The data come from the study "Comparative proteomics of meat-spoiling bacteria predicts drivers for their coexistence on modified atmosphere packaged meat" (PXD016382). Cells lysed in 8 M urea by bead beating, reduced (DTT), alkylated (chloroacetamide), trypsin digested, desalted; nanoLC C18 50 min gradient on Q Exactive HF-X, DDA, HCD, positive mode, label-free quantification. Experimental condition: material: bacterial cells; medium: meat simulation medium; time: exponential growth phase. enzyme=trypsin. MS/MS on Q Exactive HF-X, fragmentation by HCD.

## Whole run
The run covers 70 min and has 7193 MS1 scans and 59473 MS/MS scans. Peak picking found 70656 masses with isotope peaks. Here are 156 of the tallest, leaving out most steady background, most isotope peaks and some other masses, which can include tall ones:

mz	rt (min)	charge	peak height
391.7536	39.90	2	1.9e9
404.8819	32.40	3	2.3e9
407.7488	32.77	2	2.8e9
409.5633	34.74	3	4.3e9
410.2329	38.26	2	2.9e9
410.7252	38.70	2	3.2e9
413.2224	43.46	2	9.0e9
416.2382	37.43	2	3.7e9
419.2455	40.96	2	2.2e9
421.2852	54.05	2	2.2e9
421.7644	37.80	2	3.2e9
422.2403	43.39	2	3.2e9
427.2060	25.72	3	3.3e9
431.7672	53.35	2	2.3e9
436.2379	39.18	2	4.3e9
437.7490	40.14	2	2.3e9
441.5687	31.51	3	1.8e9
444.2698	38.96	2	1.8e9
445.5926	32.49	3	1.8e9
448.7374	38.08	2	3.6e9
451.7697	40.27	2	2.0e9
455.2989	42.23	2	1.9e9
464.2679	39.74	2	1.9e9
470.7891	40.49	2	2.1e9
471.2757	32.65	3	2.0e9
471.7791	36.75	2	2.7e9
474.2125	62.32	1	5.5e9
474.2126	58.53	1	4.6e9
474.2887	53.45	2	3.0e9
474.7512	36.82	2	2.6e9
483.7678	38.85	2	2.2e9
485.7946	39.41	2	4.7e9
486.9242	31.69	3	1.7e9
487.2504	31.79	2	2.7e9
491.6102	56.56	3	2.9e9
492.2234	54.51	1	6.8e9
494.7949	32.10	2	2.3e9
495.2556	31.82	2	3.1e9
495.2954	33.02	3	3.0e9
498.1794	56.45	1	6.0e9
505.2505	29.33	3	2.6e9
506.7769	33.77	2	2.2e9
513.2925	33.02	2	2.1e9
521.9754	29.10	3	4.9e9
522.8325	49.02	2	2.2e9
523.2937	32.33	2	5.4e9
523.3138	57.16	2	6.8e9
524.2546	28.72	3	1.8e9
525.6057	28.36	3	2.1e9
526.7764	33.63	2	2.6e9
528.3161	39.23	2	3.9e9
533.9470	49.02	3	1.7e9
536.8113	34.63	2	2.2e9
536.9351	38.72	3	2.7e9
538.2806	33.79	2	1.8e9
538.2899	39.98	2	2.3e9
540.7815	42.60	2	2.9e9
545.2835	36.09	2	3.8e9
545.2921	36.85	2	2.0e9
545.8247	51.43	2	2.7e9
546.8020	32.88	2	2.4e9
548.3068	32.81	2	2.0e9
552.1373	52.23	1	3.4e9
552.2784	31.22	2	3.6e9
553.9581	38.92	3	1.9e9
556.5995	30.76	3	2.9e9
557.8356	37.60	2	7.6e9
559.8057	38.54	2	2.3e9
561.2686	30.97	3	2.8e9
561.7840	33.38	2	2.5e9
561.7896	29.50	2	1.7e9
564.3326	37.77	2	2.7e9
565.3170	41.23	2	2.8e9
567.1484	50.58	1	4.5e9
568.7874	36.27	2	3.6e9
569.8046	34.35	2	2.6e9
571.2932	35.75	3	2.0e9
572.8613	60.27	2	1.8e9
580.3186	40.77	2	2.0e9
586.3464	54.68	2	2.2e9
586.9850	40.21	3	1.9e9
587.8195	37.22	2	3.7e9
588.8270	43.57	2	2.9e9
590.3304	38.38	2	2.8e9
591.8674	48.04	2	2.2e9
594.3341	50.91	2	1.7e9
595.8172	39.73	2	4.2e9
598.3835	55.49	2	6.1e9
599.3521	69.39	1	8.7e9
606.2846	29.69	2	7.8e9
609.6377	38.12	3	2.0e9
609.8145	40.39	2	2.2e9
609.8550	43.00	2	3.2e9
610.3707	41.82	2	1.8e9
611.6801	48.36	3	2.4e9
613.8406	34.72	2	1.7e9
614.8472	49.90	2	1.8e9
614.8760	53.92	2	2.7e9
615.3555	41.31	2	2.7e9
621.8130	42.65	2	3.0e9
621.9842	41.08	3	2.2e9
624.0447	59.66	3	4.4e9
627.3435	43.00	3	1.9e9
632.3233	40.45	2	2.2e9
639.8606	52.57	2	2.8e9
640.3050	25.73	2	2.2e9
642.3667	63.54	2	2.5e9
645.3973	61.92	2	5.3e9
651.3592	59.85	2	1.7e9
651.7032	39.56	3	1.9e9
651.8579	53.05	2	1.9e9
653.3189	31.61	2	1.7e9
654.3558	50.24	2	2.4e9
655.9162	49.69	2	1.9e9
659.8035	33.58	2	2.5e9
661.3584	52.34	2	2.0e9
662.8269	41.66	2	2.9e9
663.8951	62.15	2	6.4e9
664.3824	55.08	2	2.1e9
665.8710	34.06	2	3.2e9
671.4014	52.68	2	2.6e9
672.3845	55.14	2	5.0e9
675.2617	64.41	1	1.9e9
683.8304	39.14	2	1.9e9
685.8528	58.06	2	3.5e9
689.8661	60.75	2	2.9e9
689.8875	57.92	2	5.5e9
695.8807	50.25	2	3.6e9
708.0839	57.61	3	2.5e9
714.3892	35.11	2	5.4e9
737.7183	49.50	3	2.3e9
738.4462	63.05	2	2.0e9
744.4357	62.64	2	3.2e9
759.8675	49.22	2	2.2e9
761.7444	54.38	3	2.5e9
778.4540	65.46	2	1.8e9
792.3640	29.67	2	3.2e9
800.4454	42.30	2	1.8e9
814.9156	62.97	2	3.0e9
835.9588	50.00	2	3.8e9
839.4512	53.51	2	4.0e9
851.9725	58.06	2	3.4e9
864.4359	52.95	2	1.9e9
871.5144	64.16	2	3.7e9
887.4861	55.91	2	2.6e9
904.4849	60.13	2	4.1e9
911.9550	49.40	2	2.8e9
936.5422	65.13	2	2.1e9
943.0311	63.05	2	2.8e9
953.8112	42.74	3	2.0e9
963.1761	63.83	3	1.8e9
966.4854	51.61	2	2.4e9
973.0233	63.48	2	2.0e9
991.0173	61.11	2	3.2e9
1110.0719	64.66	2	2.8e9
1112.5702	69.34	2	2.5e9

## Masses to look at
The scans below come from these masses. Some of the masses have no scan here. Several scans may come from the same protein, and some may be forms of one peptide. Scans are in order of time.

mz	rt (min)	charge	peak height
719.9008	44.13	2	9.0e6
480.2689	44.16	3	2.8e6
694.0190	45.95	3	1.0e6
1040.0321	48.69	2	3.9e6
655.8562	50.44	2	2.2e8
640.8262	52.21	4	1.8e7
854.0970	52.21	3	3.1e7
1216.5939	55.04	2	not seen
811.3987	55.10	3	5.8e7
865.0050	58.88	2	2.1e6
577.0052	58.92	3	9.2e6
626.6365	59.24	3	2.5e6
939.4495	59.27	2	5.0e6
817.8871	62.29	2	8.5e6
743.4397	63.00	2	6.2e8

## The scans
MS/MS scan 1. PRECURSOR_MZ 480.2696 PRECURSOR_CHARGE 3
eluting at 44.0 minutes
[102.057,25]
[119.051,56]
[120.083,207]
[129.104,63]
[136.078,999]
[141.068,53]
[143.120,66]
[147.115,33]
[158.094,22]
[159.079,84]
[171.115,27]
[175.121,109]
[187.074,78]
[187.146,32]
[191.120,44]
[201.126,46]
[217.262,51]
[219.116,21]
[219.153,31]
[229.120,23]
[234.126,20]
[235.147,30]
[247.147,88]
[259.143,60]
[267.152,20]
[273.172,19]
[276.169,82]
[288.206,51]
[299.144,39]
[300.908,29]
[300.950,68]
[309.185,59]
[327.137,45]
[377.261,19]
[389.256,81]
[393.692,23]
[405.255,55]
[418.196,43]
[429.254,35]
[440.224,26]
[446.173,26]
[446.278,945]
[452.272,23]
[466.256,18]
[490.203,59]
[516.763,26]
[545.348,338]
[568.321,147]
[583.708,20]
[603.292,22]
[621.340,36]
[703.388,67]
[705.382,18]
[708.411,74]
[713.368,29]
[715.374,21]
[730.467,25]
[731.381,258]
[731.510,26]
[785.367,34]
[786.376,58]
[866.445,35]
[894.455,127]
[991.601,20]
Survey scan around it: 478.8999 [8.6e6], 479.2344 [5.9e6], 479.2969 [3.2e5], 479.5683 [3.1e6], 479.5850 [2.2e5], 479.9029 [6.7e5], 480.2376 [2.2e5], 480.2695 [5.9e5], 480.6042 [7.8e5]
Sequences that fit:
#1 KLYYYYVGITR | 0.99
Fragment assignments:
136.078 imm. Y
143.120 int GI-CO
158.094 y1-NH3
171.115 int GI
175.121 y1
259.143 y2-NH3
276.169 y2
299.144 int YY-CO
327.137 int YY
377.261 a3
389.256 y3
405.255 b3
429.254 y4-NH3
440.224 int LYY
446.278 y4
490.203 int YYY
545.348 y5
568.321 b4
603.292 int LYYY
703.388 a5
708.411 y6
731.381 b5
894.455 b6

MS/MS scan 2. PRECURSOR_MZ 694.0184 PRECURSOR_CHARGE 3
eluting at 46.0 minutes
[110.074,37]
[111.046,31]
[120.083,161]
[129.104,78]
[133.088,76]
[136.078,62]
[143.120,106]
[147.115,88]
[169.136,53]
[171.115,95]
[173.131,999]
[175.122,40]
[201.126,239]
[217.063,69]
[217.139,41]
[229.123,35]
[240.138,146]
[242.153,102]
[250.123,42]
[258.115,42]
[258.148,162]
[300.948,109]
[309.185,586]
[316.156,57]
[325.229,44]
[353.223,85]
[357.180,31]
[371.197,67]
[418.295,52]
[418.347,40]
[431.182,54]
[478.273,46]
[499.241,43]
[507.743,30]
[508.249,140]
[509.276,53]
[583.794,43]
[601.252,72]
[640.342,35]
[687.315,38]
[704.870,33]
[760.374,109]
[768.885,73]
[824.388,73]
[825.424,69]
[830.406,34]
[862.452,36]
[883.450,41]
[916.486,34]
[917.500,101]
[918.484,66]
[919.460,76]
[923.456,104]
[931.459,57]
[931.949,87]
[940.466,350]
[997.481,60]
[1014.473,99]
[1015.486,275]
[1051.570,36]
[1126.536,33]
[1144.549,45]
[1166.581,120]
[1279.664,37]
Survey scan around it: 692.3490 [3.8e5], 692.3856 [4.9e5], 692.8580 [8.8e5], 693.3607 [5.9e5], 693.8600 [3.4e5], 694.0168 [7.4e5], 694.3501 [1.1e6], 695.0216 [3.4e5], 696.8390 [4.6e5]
Sequences that fit:
#1 SIDDIQELN(deam)KVEADNFTK | 0.99
Fragment assignments:
120.083 imm. F
129.104 y1-H2O
147.115 y1
173.131 a2
201.126 b2
229.123 int ID
242.153 int IQ
316.156 b3
357.180 int DIQ
371.197 int IQE
431.182 b4
509.276 y4
583.794 y10++
640.342 y11++
704.870 y12++
760.374 y13-NH3++
768.885 y13++
824.388 y7
825.424 y14++
923.456 y8
931.459 y16-H2O++
931.949 y16-NH3++
940.466 y16++
1051.570 y9
1166.581 y10
1279.664 y11

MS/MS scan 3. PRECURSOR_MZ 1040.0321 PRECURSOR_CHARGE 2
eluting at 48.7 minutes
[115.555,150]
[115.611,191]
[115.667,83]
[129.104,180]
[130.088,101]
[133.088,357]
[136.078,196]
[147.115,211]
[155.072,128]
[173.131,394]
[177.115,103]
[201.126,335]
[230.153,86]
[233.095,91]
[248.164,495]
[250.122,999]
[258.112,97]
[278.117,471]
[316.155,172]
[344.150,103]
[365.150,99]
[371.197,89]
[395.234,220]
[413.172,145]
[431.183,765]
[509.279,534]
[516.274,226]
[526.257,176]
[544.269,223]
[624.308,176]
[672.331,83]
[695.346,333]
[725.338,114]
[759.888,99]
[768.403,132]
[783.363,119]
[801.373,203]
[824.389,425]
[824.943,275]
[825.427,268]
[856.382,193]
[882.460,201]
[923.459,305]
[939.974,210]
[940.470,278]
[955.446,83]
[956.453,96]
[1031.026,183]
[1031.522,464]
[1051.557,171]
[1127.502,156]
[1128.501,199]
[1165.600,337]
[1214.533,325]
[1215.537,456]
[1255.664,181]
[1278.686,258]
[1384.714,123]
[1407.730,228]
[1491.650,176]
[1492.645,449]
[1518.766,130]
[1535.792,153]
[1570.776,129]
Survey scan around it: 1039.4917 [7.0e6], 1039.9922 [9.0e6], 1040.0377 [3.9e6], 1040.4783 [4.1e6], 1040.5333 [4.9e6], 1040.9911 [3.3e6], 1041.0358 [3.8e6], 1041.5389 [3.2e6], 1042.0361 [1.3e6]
Against scan 2, this peptide measures about 0.98 Da lighter. Shared peaks include scan 2's b2, b3, b4, y1, y4, y7, y8 and y9. Moved by the same mass, divided by the ion's charge: that scan's y10 to 1165.600, y11 to 1278.686, y13++ to 768.403, y14++ to 824.943, y16++ to 939.974.
Sequences that fit:
#1 SIDDIQELNKVEADNFTK | 0.99
Fragment assignments:
129.104 y1-H2O
130.088 y1-NH3
147.115 y1
173.131 a2
201.126 b2
230.153 y2-H2O
248.164 y2
258.112 int QE
316.155 b3
344.150 int IDD
371.197 int IQE
395.234 y3
413.172 b4-H2O
431.183 b4
509.279 y4
516.274 a5
526.257 b5-H2O
544.269 b5
624.308 y5
672.331 b6
695.346 y6
759.888 y13-NH3++
768.403 y13++
783.363 b7-H2O
801.373 b7
824.389 y7
824.943 y14++
882.460 y15++
923.459 y8
939.974 y16++
940.470 y16++ iso1
1031.026 p-H2O++
1031.522 p-NH3++
1051.557 y9
1165.600 y10
1255.664 b11
1278.686 y11
1384.714 b12
1407.730 y12
1518.766 y13-NH3
1535.792 y13
1570.776 b14

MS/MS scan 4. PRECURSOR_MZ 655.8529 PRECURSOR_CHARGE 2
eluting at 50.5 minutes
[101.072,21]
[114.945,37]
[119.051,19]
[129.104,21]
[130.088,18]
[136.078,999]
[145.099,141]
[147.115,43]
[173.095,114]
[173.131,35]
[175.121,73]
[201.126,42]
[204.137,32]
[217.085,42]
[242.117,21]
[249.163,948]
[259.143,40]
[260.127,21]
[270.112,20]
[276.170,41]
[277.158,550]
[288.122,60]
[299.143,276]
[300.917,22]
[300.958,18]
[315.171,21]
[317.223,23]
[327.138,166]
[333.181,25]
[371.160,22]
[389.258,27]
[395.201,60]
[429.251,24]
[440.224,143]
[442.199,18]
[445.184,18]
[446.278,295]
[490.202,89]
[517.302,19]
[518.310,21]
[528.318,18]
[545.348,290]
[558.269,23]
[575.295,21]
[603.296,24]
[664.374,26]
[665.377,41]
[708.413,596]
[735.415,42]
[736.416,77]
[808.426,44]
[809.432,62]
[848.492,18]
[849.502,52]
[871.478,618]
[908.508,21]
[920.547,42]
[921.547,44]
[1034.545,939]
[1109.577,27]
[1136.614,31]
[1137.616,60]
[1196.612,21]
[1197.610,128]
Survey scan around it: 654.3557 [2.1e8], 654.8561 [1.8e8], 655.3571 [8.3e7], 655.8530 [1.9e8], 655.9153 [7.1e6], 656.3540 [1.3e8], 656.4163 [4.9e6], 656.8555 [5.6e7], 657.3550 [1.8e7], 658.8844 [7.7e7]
Compared with scan 1, the neutral mass is about 128.10 Da lighter. Recurring here: that scan's y1, y2, y3, y4, y5 and y6. Moved by the same mass: scan 1's b3 to 277.158 (b2 here), b4 to 440.224 (b3 here).
Sequences that fit:
#1 LYYYYVGITR | 0.99
Fragment assignments:
136.078 imm. Y
175.121 y1
249.163 a2
276.170 y2
277.158 b2
299.143 int YY-CO
327.138 int YY
389.258 y3
429.251 y4-NH3
440.224 b3
446.278 y4
490.202 int YYY
528.318 y5-NH3
545.348 y5
708.413 y6
871.478 y7
1034.545 y8
1197.610 y9
Likely interfering peptide: TASEALAFAEAVK, charge 2, m/z 654.35; its peaks: y1 147.115, b2 173.095, b3 260.127, y3 317.223, y5 517.302, y6 664.374, y7 735.415

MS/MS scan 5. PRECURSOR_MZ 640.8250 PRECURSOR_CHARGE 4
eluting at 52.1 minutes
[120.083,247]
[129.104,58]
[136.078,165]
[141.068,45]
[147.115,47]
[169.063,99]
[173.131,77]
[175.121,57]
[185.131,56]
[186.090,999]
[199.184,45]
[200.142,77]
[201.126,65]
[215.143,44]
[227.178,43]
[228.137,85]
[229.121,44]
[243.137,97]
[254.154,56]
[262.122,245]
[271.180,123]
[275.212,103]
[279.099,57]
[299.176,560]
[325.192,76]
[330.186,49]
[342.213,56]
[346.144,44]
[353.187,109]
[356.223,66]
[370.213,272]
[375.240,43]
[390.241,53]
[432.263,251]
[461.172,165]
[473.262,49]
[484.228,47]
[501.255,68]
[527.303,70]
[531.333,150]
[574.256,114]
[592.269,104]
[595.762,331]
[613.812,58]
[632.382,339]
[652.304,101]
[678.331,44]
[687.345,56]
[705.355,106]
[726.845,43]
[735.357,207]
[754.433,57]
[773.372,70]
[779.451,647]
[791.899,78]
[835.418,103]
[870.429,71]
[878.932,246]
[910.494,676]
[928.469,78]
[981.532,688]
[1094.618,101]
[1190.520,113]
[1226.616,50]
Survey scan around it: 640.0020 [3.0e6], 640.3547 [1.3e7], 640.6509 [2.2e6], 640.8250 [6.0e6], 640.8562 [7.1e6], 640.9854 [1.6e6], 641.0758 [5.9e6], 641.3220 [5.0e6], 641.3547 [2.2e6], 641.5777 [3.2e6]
Sequences that fit:
#1 EAYDLLVSSINEDELDNIHDKK | 0.99
Fragment assignments:
129.104 y1-H2O
136.078 imm. Y
147.115 y1
275.212 y2
346.144 b3-H2O
390.241 y3
461.172 b4-H2O
527.303 y4
574.256 b5-H2O
592.269 b5
613.812 y10++
678.331 y11++
687.345 b6-H2O
705.355 b6
726.845 y12-NH3++
735.357 y12++
754.433 y6
791.899 y13++
835.418 y14++
870.429 y15-NH3++
878.932 y15++
928.469 y16++
1226.616 y10
Likely interfering peptide: ANIAMFTVGTVR, charge 2, m/z 640.36; its peaks: y1 175.121, b2 186.090, b3 299.176, b4 370.213, y3 375.240, y4 432.263, b5 501.255, y5 531.333, y6 632.382, y7 779.451, y8 910.494, y9 981.532, y10 1094.618

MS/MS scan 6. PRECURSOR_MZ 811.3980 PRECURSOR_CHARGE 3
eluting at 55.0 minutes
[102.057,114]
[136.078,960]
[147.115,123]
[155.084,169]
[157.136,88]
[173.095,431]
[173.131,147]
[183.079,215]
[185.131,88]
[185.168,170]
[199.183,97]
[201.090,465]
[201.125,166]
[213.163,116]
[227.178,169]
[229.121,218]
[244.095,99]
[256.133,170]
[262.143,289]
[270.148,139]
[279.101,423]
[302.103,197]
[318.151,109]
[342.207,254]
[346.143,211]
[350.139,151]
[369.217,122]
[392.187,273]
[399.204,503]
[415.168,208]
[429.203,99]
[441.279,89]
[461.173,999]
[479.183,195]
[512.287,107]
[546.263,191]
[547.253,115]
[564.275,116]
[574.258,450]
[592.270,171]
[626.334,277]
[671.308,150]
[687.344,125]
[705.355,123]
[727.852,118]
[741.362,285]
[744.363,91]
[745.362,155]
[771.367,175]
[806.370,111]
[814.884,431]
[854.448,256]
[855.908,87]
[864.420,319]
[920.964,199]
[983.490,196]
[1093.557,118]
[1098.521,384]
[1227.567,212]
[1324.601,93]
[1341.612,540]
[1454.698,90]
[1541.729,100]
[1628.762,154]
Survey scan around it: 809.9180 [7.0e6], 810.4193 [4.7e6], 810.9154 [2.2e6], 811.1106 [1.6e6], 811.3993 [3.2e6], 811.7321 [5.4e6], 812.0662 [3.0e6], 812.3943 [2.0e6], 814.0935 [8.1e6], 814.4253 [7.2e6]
Compared with scan 5, this peptide measures about 128.10 Da lighter. Recurring here: scan 5's b5, b6 and y1. Moved by the same mass, divided by the ion's charge: scan 5's y3 to 262.143 (y2 here), y4 to 399.204 (y3 here), y6 to 626.334 (y5 here), y10 to 1098.521 (y9 here), y12++ to 671.308 (y11++ here).
Sequences that fit:
#1 EAYDLLVSSINEDELDNIHDK | 0.99
Fragment assignments:
102.057 a1
136.078 imm. Y
147.115 y1
173.095 a2
173.131 int SI-CO
183.079 b2-H2O
185.168 int LV-CO
199.183 int LL-CO
201.090 b2
201.125 int SI
213.163 int LV
227.178 int LL
229.121 int DL
244.095 int NE
262.143 y2
279.101 int YD
342.207 int DLL
346.143 b3-H2O
350.139 int AYD
392.187 int YDL
399.204 y3
441.279 int DLLV
461.173 b4-H2O
479.183 b4
512.287 y4
564.275 a5
574.258 b5-H2O
592.270 b5
626.334 y5
671.308 y11++
687.344 b6-H2O
705.355 b6
727.852 y12++
741.362 y6
771.367 y13++
806.370 y14-NH3++
814.884 y14++
854.448 y7
855.908 y15-NH3++
864.420 y15++
920.964 y16++
983.490 y8
1098.521 y9
1227.567 y10
1341.612 y11
1454.698 y12
1541.729 y13
1628.762 y14

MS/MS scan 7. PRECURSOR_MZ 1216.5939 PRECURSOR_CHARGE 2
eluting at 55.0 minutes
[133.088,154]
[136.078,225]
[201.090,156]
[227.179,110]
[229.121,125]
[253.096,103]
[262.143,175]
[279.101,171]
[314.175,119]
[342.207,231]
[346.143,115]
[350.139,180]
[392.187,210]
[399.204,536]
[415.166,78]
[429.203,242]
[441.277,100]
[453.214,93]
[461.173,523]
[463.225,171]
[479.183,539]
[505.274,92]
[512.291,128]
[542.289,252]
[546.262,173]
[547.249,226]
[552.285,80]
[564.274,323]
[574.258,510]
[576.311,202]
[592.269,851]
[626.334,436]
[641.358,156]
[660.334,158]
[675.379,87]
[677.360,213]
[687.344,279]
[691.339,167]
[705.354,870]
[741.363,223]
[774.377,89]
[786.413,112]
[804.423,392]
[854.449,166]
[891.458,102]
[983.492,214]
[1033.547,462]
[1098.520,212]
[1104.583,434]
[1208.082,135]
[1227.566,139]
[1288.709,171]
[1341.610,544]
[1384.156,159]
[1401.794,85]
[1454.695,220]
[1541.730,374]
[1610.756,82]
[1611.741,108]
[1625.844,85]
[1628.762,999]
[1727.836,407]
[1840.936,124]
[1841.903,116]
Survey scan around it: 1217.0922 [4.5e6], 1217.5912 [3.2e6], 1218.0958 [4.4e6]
Same neutral mass as scan 6, in a different charge state and at about the same time. Shared peaks include scan 6's y7, y8, y9, y10, y11, y12, y13 and y14.
Sequences that fit:
#1 EAYDLLVSSINEDELDNIHDK | 0.99
Fragment assignments:
136.078 imm. Y
201.090 b2
227.179 int LL
229.121 int DL
253.096 int HD
262.143 y2
279.101 int YD
342.207 int DLL
346.143 b3-H2O
350.139 int AYD
392.187 int YDL
399.204 y3
441.277 int DLLV
461.173 b4-H2O
463.225 int AYDL
479.183 b4
505.274 int YDLL
512.291 y4
564.274 a5
574.258 b5-H2O
592.269 b5
626.334 y5
677.360 a6
687.344 b6-H2O
705.354 b6
741.363 y6
786.413 b7-H2O
804.423 b7
854.449 y7
891.458 b8
983.492 y8
1098.520 y9
1208.082 p-NH3++
1227.566 y10
1341.610 y11
1454.695 y12
1541.730 y13
1610.756 y14-H2O
1611.741 y14-NH3
1628.762 y14
1727.836 y15

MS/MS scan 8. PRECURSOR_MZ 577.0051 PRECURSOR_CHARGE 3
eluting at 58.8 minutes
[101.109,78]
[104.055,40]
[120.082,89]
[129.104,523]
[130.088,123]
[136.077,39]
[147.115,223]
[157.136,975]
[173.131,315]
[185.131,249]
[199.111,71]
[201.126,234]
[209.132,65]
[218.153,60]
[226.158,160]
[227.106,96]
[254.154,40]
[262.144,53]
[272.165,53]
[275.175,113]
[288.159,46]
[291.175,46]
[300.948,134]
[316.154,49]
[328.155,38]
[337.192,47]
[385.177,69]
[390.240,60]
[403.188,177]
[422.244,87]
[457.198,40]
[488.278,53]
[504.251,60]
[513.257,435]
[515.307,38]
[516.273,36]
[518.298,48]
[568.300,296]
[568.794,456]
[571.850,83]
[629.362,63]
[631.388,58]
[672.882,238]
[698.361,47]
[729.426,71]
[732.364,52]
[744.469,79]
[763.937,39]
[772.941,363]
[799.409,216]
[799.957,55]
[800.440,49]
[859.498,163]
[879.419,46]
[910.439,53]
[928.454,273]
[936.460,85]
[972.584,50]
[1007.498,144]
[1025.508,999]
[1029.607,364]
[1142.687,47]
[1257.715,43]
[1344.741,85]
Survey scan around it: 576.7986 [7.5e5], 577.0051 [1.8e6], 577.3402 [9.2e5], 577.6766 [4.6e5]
Sequences that fit:
#1 AISLSDIGIDLLQKDK | 0.99
Fragment assignments:
101.109 imm. K
129.104 y1-H2O
130.088 y1-NH3
147.115 y1
157.136 a2
185.131 b2
254.154 b3-H2O
262.144 y2
272.165 b3
288.159 int SLS
316.154 int LSD
390.240 y3
403.188 int SLSD
515.307 y9++
518.298 y4
571.850 y10++
629.362 y11++
631.388 y5
672.882 y12++
729.426 y13++
744.469 y6
763.937 y14-H2O++
772.941 y14++
859.498 y7
972.584 y8
1029.607 y9
1142.687 y10
1257.715 y11
1344.741 y12

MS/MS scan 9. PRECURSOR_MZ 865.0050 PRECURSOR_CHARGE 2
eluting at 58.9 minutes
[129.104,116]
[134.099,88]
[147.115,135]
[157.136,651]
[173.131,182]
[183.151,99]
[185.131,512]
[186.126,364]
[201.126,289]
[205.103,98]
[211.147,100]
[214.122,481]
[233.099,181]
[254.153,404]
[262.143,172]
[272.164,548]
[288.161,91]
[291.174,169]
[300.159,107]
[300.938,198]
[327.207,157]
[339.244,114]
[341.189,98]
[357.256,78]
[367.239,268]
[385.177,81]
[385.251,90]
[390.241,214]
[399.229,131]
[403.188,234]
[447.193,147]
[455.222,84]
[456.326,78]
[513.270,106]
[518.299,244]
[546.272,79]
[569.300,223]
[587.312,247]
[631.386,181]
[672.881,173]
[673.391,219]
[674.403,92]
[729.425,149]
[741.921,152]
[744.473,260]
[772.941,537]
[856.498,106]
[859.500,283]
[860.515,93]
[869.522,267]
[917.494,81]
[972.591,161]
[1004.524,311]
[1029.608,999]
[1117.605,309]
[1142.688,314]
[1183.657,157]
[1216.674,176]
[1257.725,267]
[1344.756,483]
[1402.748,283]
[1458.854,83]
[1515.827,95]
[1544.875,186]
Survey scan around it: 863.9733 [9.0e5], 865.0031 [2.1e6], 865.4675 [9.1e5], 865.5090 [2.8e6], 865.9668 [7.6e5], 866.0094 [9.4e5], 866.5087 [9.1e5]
The same neutral mass as scan 8, in a different charge state and at about the same time. Recurring here: scan 8's y8, y9, y10, y11, y12, y12++, y13++ and y14++.
Sequences that fit:
#1 AISLSDIGIDLLQKDK | 0.99
Fragment assignments:
129.104 y1-H2O
147.115 y1
157.136 a2
173.131 int IS-CO
185.131 b2
201.126 int IS
254.153 b3-H2O
262.143 y2
272.164 b3
288.161 int SLS
357.256 a4
367.239 b4-H2O
385.251 b4
390.241 y3
399.229 int DIGI
403.188 int SLSD
518.299 y4
569.300 b6-H2O
587.312 b6
631.386 y5
672.881 y12++
729.425 y13++
744.473 y6
772.941 y14++
859.500 y7
972.591 y8
1029.608 y9
1142.688 y10
1257.725 y11
1344.756 y12
1544.875 y14

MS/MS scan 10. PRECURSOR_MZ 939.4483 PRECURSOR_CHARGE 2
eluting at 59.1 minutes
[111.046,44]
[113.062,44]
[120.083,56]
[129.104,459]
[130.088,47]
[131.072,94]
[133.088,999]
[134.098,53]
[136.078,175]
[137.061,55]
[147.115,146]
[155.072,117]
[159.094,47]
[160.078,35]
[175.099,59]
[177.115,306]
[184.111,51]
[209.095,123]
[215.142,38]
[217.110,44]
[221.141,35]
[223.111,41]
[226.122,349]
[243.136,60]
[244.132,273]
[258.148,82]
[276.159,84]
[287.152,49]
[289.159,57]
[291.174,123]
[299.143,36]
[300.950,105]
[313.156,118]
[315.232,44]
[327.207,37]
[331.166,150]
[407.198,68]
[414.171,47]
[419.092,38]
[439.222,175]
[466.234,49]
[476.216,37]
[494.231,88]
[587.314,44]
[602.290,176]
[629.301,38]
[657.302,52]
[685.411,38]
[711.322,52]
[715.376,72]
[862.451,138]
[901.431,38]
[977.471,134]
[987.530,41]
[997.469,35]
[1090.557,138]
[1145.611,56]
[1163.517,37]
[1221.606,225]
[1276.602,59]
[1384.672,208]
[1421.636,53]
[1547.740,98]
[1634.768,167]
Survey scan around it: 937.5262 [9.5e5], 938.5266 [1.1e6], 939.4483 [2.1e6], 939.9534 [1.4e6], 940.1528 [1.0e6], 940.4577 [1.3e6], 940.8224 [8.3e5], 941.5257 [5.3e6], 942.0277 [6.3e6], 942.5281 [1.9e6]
Sequences that fit:
#1 DKSYYMLDFLYYEK | 0.99
Fragment assignments:
120.083 imm. F
129.104 y1-H2O
130.088 y1-NH3
136.078 imm. Y
147.115 y1
226.122 b2-H2O
244.132 b2
258.148 y2-H2O
276.159 y2
313.156 b3-H2O
331.166 b3
414.171 int SYY
439.222 y3
466.234 a4
476.216 b4-H2O
494.231 b4
602.290 y4
629.301 a5
657.302 b5
715.376 y5
862.451 y6
901.431 b7
977.471 y7
1090.557 y8
1163.517 b9
1221.606 y9
1276.602 b10
1384.672 y10
1547.740 y11
1634.768 y12

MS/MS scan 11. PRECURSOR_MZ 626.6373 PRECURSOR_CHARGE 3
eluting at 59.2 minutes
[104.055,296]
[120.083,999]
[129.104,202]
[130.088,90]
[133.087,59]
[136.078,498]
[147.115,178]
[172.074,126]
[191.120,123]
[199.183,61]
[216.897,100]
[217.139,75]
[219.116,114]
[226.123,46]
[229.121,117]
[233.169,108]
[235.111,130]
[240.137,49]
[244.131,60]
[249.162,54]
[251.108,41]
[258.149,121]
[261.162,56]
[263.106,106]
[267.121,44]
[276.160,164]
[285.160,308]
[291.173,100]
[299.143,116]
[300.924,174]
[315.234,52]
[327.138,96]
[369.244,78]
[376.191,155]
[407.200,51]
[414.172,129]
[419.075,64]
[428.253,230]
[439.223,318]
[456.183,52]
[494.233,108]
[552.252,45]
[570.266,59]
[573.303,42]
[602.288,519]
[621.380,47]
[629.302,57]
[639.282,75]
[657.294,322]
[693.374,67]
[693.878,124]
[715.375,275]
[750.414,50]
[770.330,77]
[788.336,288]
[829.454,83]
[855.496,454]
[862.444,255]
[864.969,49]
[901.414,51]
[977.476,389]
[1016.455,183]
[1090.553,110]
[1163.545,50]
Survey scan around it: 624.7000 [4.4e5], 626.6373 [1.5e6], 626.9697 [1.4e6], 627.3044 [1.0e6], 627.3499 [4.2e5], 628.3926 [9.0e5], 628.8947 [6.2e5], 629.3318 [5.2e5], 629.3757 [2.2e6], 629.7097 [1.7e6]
The same neutral mass as scan 10, at another charge and at about the same time. Shared peaks include that scan's y1, y2, y3, y4, y5, y6, y7 and y8.
Sequences that fit:
#1 DKSYYMLDFLYYEK | 0.99
Fragment assignments:
104.055 imm. M
120.083 imm. F
129.104 y1-H2O
130.088 y1-NH3
136.078 imm. Y
147.115 y1
226.123 b2-H2O
229.121 int LD
233.169 int FL-CO
235.111 int DF-CO
244.131 b2
251.108 int SY
258.149 y2-H2O
261.162 int FL
263.106 int DF
276.160 y2
299.143 int YY-CO
327.138 int YY
376.191 int LDF
414.172 int SYY
439.223 y3
456.183 int YYE
494.233 b4
602.288 y4
629.302 a5
639.282 b5-H2O
657.294 b5
715.375 y5
770.330 b6-H2O
788.336 b6
862.444 y6
901.414 b7
977.476 y7
1016.455 b8
1090.553 y8

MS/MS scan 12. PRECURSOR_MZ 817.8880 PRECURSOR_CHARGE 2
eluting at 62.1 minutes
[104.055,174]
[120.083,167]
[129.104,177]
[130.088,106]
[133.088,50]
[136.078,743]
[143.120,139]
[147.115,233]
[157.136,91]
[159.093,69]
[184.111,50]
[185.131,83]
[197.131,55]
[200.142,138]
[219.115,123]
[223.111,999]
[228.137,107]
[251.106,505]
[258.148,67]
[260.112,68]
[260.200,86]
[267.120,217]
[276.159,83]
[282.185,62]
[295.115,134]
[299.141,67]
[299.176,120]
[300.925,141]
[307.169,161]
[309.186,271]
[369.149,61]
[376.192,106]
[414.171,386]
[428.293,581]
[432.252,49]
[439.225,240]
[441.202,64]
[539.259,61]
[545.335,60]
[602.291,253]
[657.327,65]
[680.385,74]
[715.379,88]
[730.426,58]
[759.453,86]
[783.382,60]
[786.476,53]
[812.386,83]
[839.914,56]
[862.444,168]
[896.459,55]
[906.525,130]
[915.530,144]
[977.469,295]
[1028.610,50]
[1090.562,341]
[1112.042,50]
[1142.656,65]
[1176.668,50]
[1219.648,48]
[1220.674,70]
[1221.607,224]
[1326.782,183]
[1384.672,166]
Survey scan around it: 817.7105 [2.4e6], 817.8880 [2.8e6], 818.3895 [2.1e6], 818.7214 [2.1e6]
Against scan 10, this peptide measures about 243.12 Da lighter. Recurring here: that scan's y3, y4, y5, y6, y7, y8, y9 and y10. Moved by the same mass: that scan's b4 to 251.106 (b2 here), b5 to 414.171 (b3 here).
Sequences that fit:
#1 SYYMLDFLYYEK | 0.99
Fragment assignments:
104.055 imm. M
120.083 imm. F
129.104 y1-H2O
130.088 y1-NH3
136.078 imm. Y
147.115 y1
223.111 a2
251.106 b2
258.148 y2-H2O
267.120 int YM-CO
276.159 y2
295.115 int YM
376.192 int LDF
414.171 b3
439.225 y3
539.259 int DFLY
602.291 y4
715.379 y5
862.444 y6
977.469 y7
1090.562 y8
1221.607 y9
1384.672 y10

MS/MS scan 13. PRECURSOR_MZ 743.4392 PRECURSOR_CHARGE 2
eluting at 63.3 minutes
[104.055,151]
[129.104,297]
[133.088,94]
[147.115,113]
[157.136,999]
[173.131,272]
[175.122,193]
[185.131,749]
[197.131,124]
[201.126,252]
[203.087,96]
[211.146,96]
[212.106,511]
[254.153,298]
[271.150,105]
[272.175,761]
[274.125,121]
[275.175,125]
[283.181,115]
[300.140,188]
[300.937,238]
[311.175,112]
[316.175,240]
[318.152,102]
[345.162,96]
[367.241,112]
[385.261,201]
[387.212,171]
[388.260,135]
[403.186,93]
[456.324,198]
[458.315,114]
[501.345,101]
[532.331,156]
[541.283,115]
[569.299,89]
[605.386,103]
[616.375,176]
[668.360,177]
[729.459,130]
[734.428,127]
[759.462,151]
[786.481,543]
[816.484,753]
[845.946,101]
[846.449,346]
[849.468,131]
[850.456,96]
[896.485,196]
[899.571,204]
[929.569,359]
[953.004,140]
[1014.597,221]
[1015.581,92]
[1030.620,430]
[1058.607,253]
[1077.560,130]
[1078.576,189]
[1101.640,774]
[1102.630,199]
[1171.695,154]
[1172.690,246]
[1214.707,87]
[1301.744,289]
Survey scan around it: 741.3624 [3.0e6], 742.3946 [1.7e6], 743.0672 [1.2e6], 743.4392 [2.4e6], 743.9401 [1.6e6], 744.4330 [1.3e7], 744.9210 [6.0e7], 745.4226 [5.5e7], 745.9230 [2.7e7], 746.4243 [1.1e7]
Compared with scan 8, this peptide measures about 243.13 Da lighter. Recurring here: that scan's b2 and y1. Moved by the same mass: that scan's y4 to 275.175 (y2 here), y5 to 388.260 (y3 here), y6 to 501.345 (y4 here), y7 to 616.375 (y5 here), y8 to 729.459 (y6 here).
Sequences that fit:
#1 AISLSDIGIDLLQK | 0.99
Fragment assignments:
129.104 y1-H2O
147.115 y1
157.136 a2
185.131 b2
254.153 b3-H2O
275.175 y2
367.241 b4-H2O
388.260 y3
403.186 int SLSD
501.345 y4
569.299 b6-H2O
616.375 y5
729.459 y6
734.428 p-H2O++
786.481 y7
899.571 y8
1014.597 y9
1101.640 y10
1214.707 y11
1301.744 y12
Likely interfering peptide: AIMAATLGNLFIPR, charge 2, m/z 744.43; its peaks: y1 175.122, y2 272.175, b3 316.175, y3 385.261, b4 387.212, y4 532.331, y6 759.462, y7 816.484, y8 929.569, y9 1030.620, y11 1172.690

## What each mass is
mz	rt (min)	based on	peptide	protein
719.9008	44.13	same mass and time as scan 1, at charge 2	KLYYYYVGITR	Helix-turn-helix transcriptional regulator (A0A2R8A313)
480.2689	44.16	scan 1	KLYYYYVGITR	Helix-turn-helix transcriptional regulator (A0A2R8A313)
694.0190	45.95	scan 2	SIDDIQELN(deam)KVEADNFTK	Helix-turn-helix transcriptional regulator (A0A2R8A313)
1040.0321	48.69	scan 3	SIDDIQELNKVEADNFTK	Helix-turn-helix transcriptional regulator (A0A2R8A313)
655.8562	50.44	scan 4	LYYYYVGITR	Helix-turn-helix transcriptional regulator (A0A2R8A313)
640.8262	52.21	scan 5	EAYDLLVSSINEDELDNIHDKK	Helix-turn-helix transcriptional regulator (A0A2R8A313)
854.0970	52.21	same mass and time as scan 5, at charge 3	EAYDLLVSSINEDELDNIHDKK	Helix-turn-helix transcriptional regulator (A0A2R8A313)
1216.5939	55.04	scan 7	EAYDLLVSSINEDELDNIHDK	Helix-turn-helix transcriptional regulator (A0A2R8A313)
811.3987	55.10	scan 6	EAYDLLVSSINEDELDNIHDK	Helix-turn-helix transcriptional regulator (A0A2R8A313)
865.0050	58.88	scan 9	AISLSDIGIDLLQKDK	Helix-turn-helix transcriptional regulator (A0A2R8A313)
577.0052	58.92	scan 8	AISLSDIGIDLLQKDK	Helix-turn-helix transcriptional regulator (A0A2R8A313)
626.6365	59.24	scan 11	DKSYYMLDFLYYEK	Helix-turn-helix transcriptional regulator (A0A2R8A313)
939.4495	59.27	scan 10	DKSYYMLDFLYYEK	Helix-turn-helix transcriptional regulator (A0A2R8A313)
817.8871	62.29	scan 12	SYYMLDFLYYEK	Helix-turn-helix transcriptional regulator (A0A2R8A313)
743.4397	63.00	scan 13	AISLSDIGIDLLQK	Helix-turn-helix transcriptional regulator (A0A2R8A313)

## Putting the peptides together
- Scans 1, 2, 3, 4, 5, 6, 7, 8, 9, 10, 11, 12 and 13: 9 peptides of Helix-turn-helix transcriptional regulator (CKN69_05805, A0A2R8A313). These scans cover residues 89-120, 177-194 and 215-242 of its 292 residues.